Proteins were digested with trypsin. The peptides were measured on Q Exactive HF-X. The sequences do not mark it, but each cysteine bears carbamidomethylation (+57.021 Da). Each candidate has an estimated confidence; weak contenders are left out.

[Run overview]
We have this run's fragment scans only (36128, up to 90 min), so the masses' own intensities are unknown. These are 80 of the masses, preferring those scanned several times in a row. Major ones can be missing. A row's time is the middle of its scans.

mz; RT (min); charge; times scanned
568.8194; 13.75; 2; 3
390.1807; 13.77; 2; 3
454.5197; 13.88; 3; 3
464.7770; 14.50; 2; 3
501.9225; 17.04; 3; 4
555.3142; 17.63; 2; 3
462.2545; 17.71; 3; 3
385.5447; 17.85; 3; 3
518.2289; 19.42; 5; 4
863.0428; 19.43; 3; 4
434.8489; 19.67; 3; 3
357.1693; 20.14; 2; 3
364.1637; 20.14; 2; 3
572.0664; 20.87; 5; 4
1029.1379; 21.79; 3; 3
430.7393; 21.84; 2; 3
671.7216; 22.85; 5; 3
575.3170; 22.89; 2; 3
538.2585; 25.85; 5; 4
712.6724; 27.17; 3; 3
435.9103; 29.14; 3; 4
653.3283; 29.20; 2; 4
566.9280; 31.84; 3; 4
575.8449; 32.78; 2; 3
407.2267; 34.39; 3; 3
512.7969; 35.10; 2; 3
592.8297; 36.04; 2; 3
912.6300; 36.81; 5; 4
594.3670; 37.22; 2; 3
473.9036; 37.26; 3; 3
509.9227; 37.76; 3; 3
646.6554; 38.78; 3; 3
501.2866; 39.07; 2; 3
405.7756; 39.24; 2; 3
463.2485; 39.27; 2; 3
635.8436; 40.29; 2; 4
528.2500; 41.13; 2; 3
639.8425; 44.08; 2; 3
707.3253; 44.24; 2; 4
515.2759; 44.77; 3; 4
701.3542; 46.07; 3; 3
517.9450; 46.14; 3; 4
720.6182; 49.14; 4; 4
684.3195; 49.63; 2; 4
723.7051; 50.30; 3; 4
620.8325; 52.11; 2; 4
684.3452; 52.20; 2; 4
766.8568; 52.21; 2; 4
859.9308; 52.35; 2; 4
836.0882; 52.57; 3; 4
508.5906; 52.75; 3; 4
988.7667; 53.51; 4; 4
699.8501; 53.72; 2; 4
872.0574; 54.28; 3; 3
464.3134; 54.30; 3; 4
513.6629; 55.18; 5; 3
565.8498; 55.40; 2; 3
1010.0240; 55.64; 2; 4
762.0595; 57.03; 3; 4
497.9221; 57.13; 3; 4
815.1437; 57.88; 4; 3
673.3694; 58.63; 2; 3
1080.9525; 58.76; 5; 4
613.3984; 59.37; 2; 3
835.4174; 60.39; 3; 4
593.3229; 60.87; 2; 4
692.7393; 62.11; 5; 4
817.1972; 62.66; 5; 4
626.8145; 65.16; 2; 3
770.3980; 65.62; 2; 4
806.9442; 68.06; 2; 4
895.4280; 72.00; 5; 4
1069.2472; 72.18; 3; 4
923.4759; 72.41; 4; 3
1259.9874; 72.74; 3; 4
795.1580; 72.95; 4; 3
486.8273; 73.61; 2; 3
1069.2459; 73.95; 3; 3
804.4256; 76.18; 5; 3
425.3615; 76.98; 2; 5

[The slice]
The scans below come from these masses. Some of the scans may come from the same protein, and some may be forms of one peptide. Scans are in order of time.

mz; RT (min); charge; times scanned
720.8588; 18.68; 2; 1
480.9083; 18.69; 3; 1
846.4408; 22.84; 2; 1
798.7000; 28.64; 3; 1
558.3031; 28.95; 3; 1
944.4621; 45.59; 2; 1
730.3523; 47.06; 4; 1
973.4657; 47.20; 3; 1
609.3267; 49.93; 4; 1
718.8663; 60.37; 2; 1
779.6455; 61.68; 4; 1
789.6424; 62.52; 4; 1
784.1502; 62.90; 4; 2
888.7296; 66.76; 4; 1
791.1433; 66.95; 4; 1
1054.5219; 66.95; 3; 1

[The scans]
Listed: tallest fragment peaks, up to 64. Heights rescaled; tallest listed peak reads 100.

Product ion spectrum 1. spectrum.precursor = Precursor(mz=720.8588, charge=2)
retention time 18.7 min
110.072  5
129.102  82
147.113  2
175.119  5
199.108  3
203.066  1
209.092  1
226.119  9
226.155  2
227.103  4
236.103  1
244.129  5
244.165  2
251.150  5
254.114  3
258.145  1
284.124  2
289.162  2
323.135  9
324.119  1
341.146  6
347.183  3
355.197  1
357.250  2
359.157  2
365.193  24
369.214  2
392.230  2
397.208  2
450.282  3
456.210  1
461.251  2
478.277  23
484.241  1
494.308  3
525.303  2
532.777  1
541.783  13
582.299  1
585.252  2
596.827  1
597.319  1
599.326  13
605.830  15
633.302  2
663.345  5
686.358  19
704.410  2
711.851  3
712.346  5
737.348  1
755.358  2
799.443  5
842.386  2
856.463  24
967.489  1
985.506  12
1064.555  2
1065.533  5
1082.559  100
Peptide: DDKPEGLSPNVNR
Chance of being right: 0.99
Peaks accounted for: 175.12 y1+ | 289.16 y2+ | 599.33 y5+ | 686.36 y6+ | 799.44 y7+ | 856.46 y8+ | 985.51 y9+ | 1082.56 y10+ | 541.78 y10++ | 605.83 y11++ | 663.35 y12++ | 359.16 b3+ | 456.21 b4+ | 585.25 b5+ | 755.36 b7+ | 842.39 b8+ | 582.30 y5-NH3+ | 967.49 y9-H2O+ | 1064.56 y10-H2O+ | 1065.53 y10-NH3+ | 532.78 y10-H2O++ | 596.83 y11-H2O++ | 597.32 y11-NH3++ | 341.15 b3-H2O+ | 737.35 b7-H2O+ | 203.07 a2+ | 711.85 precursor-H2O++ | 712.35 precursor-NH3++ | 199.11 internal-PE-CO | 209.09 internal-PE-H2O | 226.16 internal-KP | 227.10 internal-PE | 244.13 internal-DK | 258.15 internal-GLS | 284.12 internal-PEG | 355.20 internal-KPE | 397.21 internal-PEGL | 484.24 internal-PEGLS

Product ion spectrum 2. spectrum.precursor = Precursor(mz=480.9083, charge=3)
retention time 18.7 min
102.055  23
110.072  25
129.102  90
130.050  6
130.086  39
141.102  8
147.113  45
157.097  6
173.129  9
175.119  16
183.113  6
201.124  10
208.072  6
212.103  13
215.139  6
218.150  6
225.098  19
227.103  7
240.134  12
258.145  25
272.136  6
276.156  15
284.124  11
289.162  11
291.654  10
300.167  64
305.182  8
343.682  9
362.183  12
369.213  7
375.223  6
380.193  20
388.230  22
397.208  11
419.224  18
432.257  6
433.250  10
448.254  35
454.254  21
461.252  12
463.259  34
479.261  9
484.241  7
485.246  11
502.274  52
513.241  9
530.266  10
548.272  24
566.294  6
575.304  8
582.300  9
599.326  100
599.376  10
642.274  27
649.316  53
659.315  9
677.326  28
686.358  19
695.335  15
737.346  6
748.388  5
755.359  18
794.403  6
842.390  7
Same neutral mass as scan 1, in a different charge state and at about the same time. Shared peaks include scan 1's b7+, b8+, y1+, y2+, y5+ and y6+.
Peptide: DDKPEGLSPNVNR
Chance of being right: 0.99
Peaks accounted for: 175.12 y1+ | 289.16 y2+ | 388.23 y3+ | 502.27 y4+ | 599.33 y5+ | 300.17 y5++ | 686.36 y6+ | 343.68 y6++ | 642.27 b6+ | 755.36 b7+ | 842.39 b8+ | 272.14 y2-NH3+ | 485.25 y4-NH3+ | 582.30 y5-NH3+ | 291.65 y5-NH3++ | 284.12 b5-H2O++ | 737.35 b7-H2O+ | 240.13 internal-GLS-H2O | 258.15 internal-GLS | 397.21 internal-PEGL | 484.24 internal-PEGLS | 102.06 imm E

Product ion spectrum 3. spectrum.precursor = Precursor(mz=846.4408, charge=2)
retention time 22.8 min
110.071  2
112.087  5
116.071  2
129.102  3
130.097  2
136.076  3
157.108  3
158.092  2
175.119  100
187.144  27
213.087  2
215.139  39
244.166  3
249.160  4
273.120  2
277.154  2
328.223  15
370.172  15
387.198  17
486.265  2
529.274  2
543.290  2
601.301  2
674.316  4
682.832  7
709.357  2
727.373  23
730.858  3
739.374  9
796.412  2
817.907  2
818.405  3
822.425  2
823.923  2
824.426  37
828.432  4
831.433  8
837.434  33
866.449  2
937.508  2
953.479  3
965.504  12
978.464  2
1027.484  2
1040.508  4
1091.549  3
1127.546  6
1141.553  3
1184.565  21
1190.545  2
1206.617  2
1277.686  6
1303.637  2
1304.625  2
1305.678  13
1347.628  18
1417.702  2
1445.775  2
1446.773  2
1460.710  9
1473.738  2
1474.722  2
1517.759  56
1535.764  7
Peptide: TIIYGSSSRPSGVPDR
Chance of being right: 0.99
Peaks accounted for: 175.12 y1+ | 387.20 y3+ | 486.27 y4+ | 543.29 y5+ | 727.37 y7+ | 529.27 y10++ | 601.30 y12++ | 682.83 y13++ | 739.37 y14++ | 215.14 b2+ | 328.22 b3+ | 965.50 b9+ | 1206.62 b12+ | 1305.68 b13+ | 1517.76 b15+ | 157.11 y1-H2O+ | 158.09 y1-NH3+ | 273.12 y2-NH3+ | 370.17 y3-NH3+ | 709.36 y7-H2O+ | 866.45 y8-NH3+ | 953.48 y9-NH3+ | 1040.51 y10-NH3+ | 1127.55 y11-NH3+ | 1184.57 y12-NH3+ | 1347.63 y13-NH3+ | 674.32 y13-NH3++ | 1460.71 y14-NH3+ | 730.86 y14-NH3++ | 187.14 a2+ | 937.51 a9+ | 1277.69 a13+ | 837.43 precursor-H2O++ | 213.09 internal-PD | 249.16 internal-IY-CO | 277.15 internal-IY | 112.09 imm R-NH3 | 136.08 imm Y

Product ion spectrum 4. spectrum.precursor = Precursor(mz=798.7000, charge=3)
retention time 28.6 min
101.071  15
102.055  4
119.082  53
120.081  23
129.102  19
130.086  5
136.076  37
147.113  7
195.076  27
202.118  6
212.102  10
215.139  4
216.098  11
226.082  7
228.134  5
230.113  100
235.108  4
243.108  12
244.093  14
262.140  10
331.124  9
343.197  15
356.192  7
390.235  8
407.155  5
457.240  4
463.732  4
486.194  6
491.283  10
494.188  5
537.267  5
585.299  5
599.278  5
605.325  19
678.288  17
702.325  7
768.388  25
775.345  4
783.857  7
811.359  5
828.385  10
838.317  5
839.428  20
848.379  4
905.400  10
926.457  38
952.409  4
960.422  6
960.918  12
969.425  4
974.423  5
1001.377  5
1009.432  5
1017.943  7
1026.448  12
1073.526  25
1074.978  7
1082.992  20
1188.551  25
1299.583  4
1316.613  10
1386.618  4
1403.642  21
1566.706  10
Peptide: TQLNQNEYSQDFSAYNTKDK
Chance of being right: 0.99
Peaks accounted for: 147.11 y1+ | 262.14 y2+ | 390.24 y3+ | 491.28 y4+ | 605.33 y5+ | 768.39 y6+ | 839.43 y7+ | 926.46 y8+ | 463.73 y8++ | 1073.53 y9+ | 537.27 y9++ | 1188.55 y10+ | 1316.61 y11+ | 1403.64 y12+ | 702.33 y12++ | 1566.71 y13+ | 783.86 y13++ | 848.38 y14++ | 905.40 y15++ | 969.43 y16++ | 1026.45 y17++ | 1082.99 y18++ | 230.11 b2+ | 343.20 b3+ | 457.24 b4+ | 585.30 b5+ | 828.39 b7+ | 129.10 y1-H2O+ | 130.09 y1-NH3+ | 1299.58 y11-NH3+ | 1386.62 y12-NH3+ | 775.35 y13-NH3++ | 960.42 y16-H2O++ | 960.92 y16-NH3++ | 1017.94 y17-NH3++ | 212.10 b2-H2O+ | 811.36 b7-NH3+ | 974.42 b8-NH3+ | 202.12 a2+ | 216.10 internal-SQ | 226.08 internal-NE-H2O | 228.13 internal-LN | 235.11 internal-FS | 243.11 internal-NQ | 244.09 internal-NE | 331.12 internal-SQD | 356.19 internal-QLN | 407.16 internal-NEY | 486.19 internal-NQNE | 494.19 internal-NEYS | 101.07 imm Q | 102.06 imm E | 120.08 imm F | 136.08 imm Y

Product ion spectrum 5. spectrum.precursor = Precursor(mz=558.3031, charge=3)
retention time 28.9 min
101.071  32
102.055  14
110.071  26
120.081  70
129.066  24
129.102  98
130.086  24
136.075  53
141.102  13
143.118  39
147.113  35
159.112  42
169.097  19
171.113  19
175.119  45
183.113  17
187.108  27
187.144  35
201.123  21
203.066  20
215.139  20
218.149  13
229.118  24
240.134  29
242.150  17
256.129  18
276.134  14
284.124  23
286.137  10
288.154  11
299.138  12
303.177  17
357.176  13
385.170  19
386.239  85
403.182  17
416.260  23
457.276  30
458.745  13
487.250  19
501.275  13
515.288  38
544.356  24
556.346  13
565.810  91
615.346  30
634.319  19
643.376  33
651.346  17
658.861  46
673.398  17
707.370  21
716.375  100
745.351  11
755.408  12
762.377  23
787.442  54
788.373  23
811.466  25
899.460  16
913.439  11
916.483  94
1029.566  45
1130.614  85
Peptide: AGIDSVTLENEKLQR
Chance of being right: 0.99
Peaks accounted for: 175.12 y1+ | 303.18 y2+ | 416.26 y3+ | 544.36 y4+ | 673.40 y5+ | 787.44 y6+ | 916.48 y7+ | 458.75 y7++ | 1029.57 y8+ | 515.29 y8++ | 1130.61 y9+ | 565.81 y9++ | 615.35 y10++ | 658.86 y11++ | 716.38 y12++ | 129.07 b2+ | 242.15 b3+ | 357.18 b4+ | 899.46 y7-NH3+ | 707.37 y12-H2O++ | 101.07 a2+ | 143.12 internal-GI-CO | 159.11 internal-SV-CO | 169.10 internal-SV-H2O | 171.11 internal-GI | 183.11 internal-VT-H2O | 187.11 internal-SV | 187.14 internal-TL-CO | 201.12 internal-VT | 203.07 internal-DS | 215.14 internal-TL | 229.12 internal-ID | 286.14 internal-GID | 288.15 internal-SVT | 403.18 internal-DSVT | 102.06 imm E

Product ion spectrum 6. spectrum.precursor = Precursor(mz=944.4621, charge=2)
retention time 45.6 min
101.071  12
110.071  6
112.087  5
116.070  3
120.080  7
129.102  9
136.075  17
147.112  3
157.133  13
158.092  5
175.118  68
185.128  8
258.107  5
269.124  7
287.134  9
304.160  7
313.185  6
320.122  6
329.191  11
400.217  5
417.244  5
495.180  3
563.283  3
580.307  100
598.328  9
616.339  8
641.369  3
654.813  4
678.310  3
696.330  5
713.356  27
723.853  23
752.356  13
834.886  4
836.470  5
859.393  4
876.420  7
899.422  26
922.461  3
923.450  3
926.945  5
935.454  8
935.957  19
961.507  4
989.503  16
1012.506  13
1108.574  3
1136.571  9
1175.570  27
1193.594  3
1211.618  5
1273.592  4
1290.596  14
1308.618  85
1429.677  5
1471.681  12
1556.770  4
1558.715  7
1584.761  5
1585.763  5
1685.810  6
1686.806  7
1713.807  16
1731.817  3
Peptide: ALQERDYIFGDYIER
Chance of being right: 0.99
Peaks accounted for: 175.12 y1+ | 304.16 y2+ | 417.24 y3+ | 580.31 y4+ | 752.36 y6+ | 899.42 y7+ | 1012.51 y8+ | 1175.57 y9+ | 1290.60 y10+ | 723.85 y11++ | 185.13 b2+ | 313.19 b3+ | 598.33 b5+ | 713.36 b6+ | 876.42 b7+ | 989.50 b8+ | 1136.57 b9+ | 1193.59 b10+ | 1308.62 b11+ | 654.81 b11++ | 1471.68 b12+ | 1584.76 b13+ | 1713.81 b14+ | 158.09 y1-NH3+ | 287.13 y2-NH3+ | 400.22 y3-NH3+ | 563.28 y4-NH3+ | 678.31 y5-NH3+ | 1429.68 y11-NH3+ | 1558.72 y12-NH3+ | 696.33 b6-NH3+ | 859.39 b7-NH3+ | 157.13 a2+ | 961.51 a8+ | 1108.57 a9+ | 1556.77 a13+ | 1685.81 a14+ | 935.45 precursor-H2O++ | 935.96 precursor-NH3++ | 258.11 internal-QE | 320.12 internal-FGD | 101.07 imm Q | 112.09 imm R-NH3 | 120.08 imm F | 136.08 imm Y | 1585.76 b13+ 13C | 1686.81 a14+ 13C

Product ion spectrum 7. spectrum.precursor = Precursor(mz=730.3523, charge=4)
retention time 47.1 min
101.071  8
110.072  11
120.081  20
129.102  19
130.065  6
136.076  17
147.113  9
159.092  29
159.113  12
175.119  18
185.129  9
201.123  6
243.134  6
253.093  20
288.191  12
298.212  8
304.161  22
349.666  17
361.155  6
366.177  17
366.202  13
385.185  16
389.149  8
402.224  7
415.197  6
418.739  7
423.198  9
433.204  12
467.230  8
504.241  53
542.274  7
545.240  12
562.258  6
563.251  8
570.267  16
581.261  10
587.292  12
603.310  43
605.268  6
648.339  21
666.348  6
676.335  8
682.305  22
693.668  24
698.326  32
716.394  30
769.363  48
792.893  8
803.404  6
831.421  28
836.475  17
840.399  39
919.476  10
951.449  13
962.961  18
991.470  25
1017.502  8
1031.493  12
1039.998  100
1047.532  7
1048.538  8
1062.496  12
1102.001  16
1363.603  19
Peptide: DHLGFQAAPGPQDREPGGAWDLVAEER
Chance of being right: 0.99
Peaks accounted for: 175.12 y1+ | 304.16 y2+ | 433.20 y3+ | 504.24 y4+ | 603.31 y5+ | 716.39 y6+ | 831.42 y7+ | 1017.50 y8+ | 792.89 y14++ | 962.96 y17++ | 991.47 y18++ | 1040.00 y19++ | 693.67 y19+++ | 253.09 b2+ | 366.18 b3+ | 423.20 b4+ | 570.27 b5+ | 698.33 b6+ | 349.67 b6++ | 769.36 b7+ | 385.19 b7++ | 840.40 b8+ | 951.45 b19++ | 1102.00 b21++ | 415.20 y3-H2O+ | 1031.49 y19-NH3++ | 542.27 a5+ | 101.07 imm Q | 110.07 imm H | 120.08 imm F | 159.09 imm W

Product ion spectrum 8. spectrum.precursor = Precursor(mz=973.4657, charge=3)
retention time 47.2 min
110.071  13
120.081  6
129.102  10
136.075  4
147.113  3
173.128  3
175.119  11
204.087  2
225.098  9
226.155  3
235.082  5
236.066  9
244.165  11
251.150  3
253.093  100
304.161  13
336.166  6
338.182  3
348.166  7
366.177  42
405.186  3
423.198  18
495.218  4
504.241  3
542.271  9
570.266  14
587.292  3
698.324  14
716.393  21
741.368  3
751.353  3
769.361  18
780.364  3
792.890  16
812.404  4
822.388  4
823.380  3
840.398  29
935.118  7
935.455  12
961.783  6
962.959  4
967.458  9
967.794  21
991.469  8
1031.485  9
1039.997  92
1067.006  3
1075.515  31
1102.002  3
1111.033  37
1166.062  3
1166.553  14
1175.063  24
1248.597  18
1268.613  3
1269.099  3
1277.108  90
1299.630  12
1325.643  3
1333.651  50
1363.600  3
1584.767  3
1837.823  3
Same neutral mass as scan 7, in a different charge state and at about the same time. Recurring here: that scan's y1+, y2+, y4+, y6+, y14++, y17++, y18++ and y19++.
Peptide: DHLGFQAAPGPQDREPGGAWDLVAEER
Chance of being right: 0.99
Peaks accounted for: 175.12 y1+ | 304.16 y2+ | 504.24 y4+ | 716.39 y6+ | 1299.63 y12+ | 1584.77 y14+ | 792.89 y14++ | 962.96 y17++ | 991.47 y18++ | 1040.00 y19++ | 1075.52 y20++ | 1111.03 y21++ | 1175.06 y22++ | 1248.60 y23++ | 1277.11 y24++ | 1333.65 y25++ | 935.12 y26+++ | 253.09 b2+ | 366.18 b3+ | 423.20 b4+ | 570.27 b5+ | 698.32 b6+ | 769.36 b7+ | 840.40 b8+ | 1102.00 b21++ | 1031.49 y19-NH3++ | 1067.01 y20-NH3++ | 1166.06 y22-H2O++ | 1166.55 y22-NH3++ | 235.08 b2-H2O+ | 348.17 b3-H2O+ | 405.19 b4-H2O+ | 751.35 b7-H2O+ | 822.39 b8-H2O+ | 823.38 b8-NH3+ | 225.10 a2+ | 338.18 a3+ | 542.27 a5+ | 741.37 a7+ | 812.40 a8+ | 967.46 precursor-H2O+++ | 967.79 precursor-NH3+++ | 251.15 internal-HL | 495.22 internal-PGPQD | 110.07 imm H | 120.08 imm F | 935.46 y26+++ 13C

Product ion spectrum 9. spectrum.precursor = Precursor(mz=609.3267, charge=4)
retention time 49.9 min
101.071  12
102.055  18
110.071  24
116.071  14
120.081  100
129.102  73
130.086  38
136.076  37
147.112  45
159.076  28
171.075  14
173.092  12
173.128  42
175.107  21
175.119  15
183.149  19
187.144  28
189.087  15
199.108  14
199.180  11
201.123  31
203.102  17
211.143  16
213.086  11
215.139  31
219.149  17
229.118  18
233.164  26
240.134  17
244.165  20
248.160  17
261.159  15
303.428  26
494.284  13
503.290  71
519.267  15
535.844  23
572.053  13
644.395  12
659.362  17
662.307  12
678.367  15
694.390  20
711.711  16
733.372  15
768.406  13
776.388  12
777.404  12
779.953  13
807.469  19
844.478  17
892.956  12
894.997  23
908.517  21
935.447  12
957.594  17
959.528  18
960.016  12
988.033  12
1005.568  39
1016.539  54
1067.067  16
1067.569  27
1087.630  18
Peptide: ISTTGGETEETLKKLLQEEVTK
Chance of being right: 0.99
Peaks accounted for: 147.11 y1+ | 248.16 y2+ | 733.37 y6+ | 959.53 y8+ | 1087.63 y9+ | 779.95 y13++ | 844.48 y14++ | 895.00 y15++ | 988.03 y17++ | 1016.54 y18++ | 1067.07 y19++ | 711.71 y19+++ | 201.12 b2+ | 129.10 y1-H2O+ | 130.09 y1-NH3+ | 116.07 y2-NH3++ | 173.13 a2+ | 101.07 imm Q | 102.06 imm E | 1067.57 y19++ 13C

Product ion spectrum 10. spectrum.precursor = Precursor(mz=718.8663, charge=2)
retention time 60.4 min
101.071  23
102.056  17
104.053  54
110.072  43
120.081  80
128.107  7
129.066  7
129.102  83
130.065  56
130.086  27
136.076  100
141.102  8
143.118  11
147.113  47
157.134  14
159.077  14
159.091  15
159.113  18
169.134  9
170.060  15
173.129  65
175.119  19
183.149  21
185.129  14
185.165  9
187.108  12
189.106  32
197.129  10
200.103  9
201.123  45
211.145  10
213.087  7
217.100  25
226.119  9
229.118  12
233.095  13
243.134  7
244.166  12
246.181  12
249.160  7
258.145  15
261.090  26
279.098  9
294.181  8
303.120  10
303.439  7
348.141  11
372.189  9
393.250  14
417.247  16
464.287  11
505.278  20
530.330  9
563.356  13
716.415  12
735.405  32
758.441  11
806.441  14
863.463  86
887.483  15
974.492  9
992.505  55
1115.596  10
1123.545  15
Peptide: ASYDLQ(+0.98)DLLAQAK
Chance of being right: 0.99
Peaks accounted for: 147.11 y1+ | 417.25 y4+ | 530.33 y5+ | 758.44 y7+ | 887.48 y8+ | 1115.60 y10+ | 159.08 b2+ | 129.10 y1-H2O+ | 130.09 y1-NH3+ | 201.12 y2-NH3+ | 101.07 imm Q | 136.08 imm Y

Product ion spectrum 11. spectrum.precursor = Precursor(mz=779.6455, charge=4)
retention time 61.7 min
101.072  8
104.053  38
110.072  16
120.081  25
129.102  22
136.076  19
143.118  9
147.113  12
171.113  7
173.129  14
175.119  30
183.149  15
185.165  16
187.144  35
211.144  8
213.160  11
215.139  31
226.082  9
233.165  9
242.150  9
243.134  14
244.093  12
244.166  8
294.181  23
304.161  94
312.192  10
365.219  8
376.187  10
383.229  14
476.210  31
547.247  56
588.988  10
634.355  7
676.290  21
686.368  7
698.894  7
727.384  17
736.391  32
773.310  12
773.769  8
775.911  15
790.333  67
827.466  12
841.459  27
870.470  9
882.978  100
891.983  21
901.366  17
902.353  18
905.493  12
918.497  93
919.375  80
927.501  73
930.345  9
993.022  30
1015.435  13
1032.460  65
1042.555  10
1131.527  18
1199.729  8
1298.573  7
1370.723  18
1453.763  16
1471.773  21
Peptide: TILQMSLD(-18.01)HHIVTPLTAMVIENEAGDER
Chance of being right: 0.45
Next best: TILQMS(-18.01)LDHHIVTPLTAMVIENEAGDER (confidence 0.30); TILQMSLDHHIVT(-18.01)PLTAMVIENEAGDER (confidence 0.10)
Positional isomers that this scan does not fully resolve.
Peaks accounted for (best match): 175.12 y1+ | 304.16 y2+ | 476.21 y4+ | 547.25 y5+ | 676.29 y6+ | 790.33 y7+ | 919.38 y8+ | 1032.46 y9+ | 1131.53 y10+ | 215.14 b2+ | 1370.72 b12+ | 1471.77 b13+ | 736.39 b13++ | 841.46 b15++ | 891.98 b16++ | 927.50 b17++ | 993.02 b18++ | 1042.56 b19++ | 773.31 y7-NH3+ | 901.37 y8-H2O+ | 902.35 y8-NH3+ | 1015.44 y9-NH3+ | 1453.76 b13-H2O+ | 727.38 b13-H2O++ | 775.91 b14-H2O++ | 882.98 b16-H2O++ | 918.50 b17-H2O++ | 187.14 a2+ | 183.15 internal-PL-CO | 185.17 internal-IV-CO | 211.14 internal-PL | 213.16 internal-IV | 226.08 internal-EN-H2O | 242.15 internal-LQ | 243.13 internal-IE | 244.09 internal-EN | 294.18 internal-TPL-H2O | 312.19 internal-TPL | 383.23 internal-PLTA | 101.07 imm Q | 104.05 imm M | 110.07 imm H

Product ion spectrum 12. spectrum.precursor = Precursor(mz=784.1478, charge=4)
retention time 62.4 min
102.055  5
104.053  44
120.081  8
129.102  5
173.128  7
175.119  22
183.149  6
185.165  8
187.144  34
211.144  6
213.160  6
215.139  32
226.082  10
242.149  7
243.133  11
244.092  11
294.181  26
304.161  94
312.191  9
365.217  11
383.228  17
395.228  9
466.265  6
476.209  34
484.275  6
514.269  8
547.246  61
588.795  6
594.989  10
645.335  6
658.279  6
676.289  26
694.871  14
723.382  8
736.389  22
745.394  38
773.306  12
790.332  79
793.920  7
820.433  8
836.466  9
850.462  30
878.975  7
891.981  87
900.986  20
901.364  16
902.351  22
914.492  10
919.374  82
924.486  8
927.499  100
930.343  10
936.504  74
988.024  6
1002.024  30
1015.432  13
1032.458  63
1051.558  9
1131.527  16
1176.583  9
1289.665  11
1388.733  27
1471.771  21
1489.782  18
Peptide: TILQMSLDHHIVTPLTAMVIENEAGDER
Chance of being right: 0.99
Peaks accounted for: 175.12 y1+ | 304.16 y2+ | 476.21 y4+ | 547.25 y5+ | 676.29 y6+ | 790.33 y7+ | 919.37 y8+ | 1032.46 y9+ | 1131.53 y10+ | 215.14 b2+ | 1176.58 b10+ | 588.80 b10++ | 1289.67 b11+ | 645.34 b11++ | 1388.73 b12+ | 694.87 b12++ | 1489.78 b13+ | 745.39 b13++ | 793.92 b14++ | 850.46 b15++ | 900.99 b16++ | 936.50 b17++ | 1002.02 b18++ | 1051.56 b19++ | 658.28 y6-H2O+ | 773.31 y7-NH3+ | 901.36 y8-H2O+ | 902.35 y8-NH3+ | 1015.43 y9-NH3+ | 1471.77 b13-H2O+ | 736.39 b13-H2O++ | 891.98 b16-H2O++ | 927.50 b17-H2O++ | 187.14 a2+ | 183.15 internal-PL-CO | 185.17 internal-IV-CO | 211.14 internal-PL | 213.16 internal-IV | 226.08 internal-EN-H2O | 242.15 internal-LQ | 243.13 internal-IE | 244.09 internal-EN | 294.18 internal-TPL-H2O | 312.19 internal-TPL | 383.23 internal-PLTA | 514.27 internal-PLTAM | 102.06 imm E | 104.05 imm M

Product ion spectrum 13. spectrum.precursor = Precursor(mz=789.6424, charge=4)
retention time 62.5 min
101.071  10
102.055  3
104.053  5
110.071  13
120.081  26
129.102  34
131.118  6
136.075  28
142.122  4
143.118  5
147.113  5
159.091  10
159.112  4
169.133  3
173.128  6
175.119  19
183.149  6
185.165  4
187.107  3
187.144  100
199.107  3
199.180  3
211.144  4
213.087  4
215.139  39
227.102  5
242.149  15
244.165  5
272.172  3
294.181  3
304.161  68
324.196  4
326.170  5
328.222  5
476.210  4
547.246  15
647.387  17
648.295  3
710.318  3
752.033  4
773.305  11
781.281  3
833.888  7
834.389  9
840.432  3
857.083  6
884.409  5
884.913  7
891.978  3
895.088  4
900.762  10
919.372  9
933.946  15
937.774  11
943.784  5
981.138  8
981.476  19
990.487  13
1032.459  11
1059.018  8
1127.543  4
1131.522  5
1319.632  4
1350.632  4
Peptide: no peptide assigned

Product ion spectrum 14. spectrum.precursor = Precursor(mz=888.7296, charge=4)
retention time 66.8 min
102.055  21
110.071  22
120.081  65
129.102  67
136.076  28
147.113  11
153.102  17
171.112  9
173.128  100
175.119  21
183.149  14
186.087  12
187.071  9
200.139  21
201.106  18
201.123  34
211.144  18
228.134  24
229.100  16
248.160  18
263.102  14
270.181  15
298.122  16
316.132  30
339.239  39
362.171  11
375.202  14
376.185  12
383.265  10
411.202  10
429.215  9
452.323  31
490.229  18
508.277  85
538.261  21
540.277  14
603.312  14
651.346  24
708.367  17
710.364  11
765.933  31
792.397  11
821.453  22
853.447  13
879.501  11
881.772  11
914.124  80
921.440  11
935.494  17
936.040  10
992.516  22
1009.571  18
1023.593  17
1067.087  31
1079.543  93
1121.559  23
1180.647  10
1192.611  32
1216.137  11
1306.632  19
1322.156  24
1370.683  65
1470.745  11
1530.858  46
Peptide: SIEAHIGINGEANLDFLNIPLKIPEMTLPYTK
Chance of being right: 0.99
Peaks accounted for: 147.11 y1+ | 248.16 y2+ | 508.28 y4+ | 853.45 y7+ | 1079.54 y9+ | 540.28 y9++ | 1530.86 y13+ | 765.93 y13++ | 879.50 y15++ | 936.04 y16++ | 1009.57 y17++ | 1067.09 y18++ | 201.12 b2+ | 538.26 b5+ | 651.35 b6+ | 708.37 b7+ | 821.45 b8+ | 935.49 b9+ | 992.52 b10+ | 1121.56 b11+ | 1306.63 b13+ | 710.36 b14++ | 129.10 y1-H2O+ | 173.13 a2+ | 171.11 internal-IG | 183.15 internal-IP-CO | 186.09 internal-AN | 187.07 internal-GE | 200.14 internal-IN-CO | 211.14 internal-IP | 228.13 internal-IN | 263.10 internal-DF | 339.24 internal-PLK | 362.17 internal-PYT | 375.20 internal-FLN | 376.19 internal-LDF | 452.32 internal-IPLK | 490.23 internal-NLDF | 102.06 imm E | 110.07 imm H | 120.08 imm F | 136.08 imm Y

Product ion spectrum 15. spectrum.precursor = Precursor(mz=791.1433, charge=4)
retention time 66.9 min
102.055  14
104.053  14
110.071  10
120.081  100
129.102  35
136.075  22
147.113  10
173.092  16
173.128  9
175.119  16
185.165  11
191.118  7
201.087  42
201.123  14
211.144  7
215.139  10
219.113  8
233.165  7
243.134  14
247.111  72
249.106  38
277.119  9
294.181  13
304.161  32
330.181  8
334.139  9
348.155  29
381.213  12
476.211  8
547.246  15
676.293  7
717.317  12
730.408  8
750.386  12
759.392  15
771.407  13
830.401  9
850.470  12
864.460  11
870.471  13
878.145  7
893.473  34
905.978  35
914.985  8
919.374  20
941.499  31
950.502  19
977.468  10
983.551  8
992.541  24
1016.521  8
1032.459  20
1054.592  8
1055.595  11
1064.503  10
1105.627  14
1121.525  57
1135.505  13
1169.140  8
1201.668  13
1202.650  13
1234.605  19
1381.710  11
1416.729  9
Peptide: (+27.99)-TILQMSLDHHIVTPLTAMVIENEAGDER
Chance of being right: 0.15
Next best: TILQMS(+27.99)LDHHIVTPLTAMVIENEAGDER (confidence 0.10); T(+27.99)ILQMSLDHHIVTPLTAMVIENEAGDER (confidence 0.05)
Positional isomers that this scan does not fully resolve.
Peaks accounted for (best match): 175.12 y1+ | 304.16 y2+ | 476.21 y4+ | 547.25 y5+ | 676.29 y6+ | 919.37 y8+ | 1032.46 y9+ | 243.13 b2+ | 1416.73 b12+ | 759.39 b13++ | 864.46 b15++ | 914.99 b16++ | 950.50 b17++ | 750.39 b13-H2O++ | 905.98 b16-H2O++ | 941.50 b17-H2O++ | 102.06 a1+ | 215.14 a2+ | 104.05 imm M | 110.07 imm H

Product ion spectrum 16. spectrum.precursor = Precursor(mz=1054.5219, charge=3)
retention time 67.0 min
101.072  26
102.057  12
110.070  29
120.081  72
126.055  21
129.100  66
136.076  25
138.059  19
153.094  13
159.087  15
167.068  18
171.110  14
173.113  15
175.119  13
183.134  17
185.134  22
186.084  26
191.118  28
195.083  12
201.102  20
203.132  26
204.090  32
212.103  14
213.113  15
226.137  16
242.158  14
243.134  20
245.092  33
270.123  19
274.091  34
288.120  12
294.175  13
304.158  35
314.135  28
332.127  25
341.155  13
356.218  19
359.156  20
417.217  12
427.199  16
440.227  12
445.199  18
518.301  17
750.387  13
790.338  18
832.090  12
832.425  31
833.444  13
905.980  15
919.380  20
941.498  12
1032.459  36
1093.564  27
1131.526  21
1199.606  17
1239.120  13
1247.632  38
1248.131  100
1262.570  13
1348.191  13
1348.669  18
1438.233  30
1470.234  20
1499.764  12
Peptide: (+27.99)-TILQMSLDHHIVTPLTAMVIENEAGDER
Chance of being right: 0.20
Next best: T(+27.99)ILQMSLDHHIVTPLTAMVIENEAGDER (confidence 0.10)
Positional isomers that this scan does not fully resolve.
Peaks accounted for (best match): 175.12 y1+ | 304.16 y2+ | 790.34 y7+ | 919.38 y8+ | 1032.46 y9+ | 1131.53 y10+ | 1262.57 y11+ | 243.13 b2+ | 356.22 b3+ | 1499.76 b13-H2O+ | 750.39 b13-H2O++ | 905.98 b16-H2O++ | 941.50 b17-H2O++ | 102.06 a1+ | 101.07 imm Q | 110.07 imm H

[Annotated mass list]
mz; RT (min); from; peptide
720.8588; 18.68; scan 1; DDKPEGLSPNVNR
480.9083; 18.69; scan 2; DDKPEGLSPNVNR
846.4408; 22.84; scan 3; TIIYGSSSRPSGVPDR
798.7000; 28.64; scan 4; TQLNQNEYSQDFSAYNTKDK
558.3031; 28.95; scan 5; AGIDSVTLENEKLQR
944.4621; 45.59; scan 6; ALQERDYIFGDYIER
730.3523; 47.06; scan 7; DHLGFQAAPGPQDREPGGAWDLVAEER
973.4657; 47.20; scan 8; DHLGFQAAPGPQDREPGGAWDLVAEER
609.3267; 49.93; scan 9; ISTTGGETEETLKKLLQEEVTK
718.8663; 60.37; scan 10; ASYDLQ(+0.98)DLLAQAK
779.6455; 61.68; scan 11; TILQMSLD(-18.01)HHIVTPLTAMVIENEAGDER (site uncertain)
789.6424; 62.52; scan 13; unassigned
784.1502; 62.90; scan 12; TILQMSLDHHIVTPLTAMVIENEAGDER
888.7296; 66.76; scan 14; SIEAHIGINGEANLDFLNIPLKIPEMTLPYTK
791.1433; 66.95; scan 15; (+27.99)-TILQMSLDHHIVTPLTAMVIENEAGDER (only a guess)
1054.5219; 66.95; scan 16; (+27.99)-TILQMSLDHHIVTPLTAMVIENEAGDER (only a guess)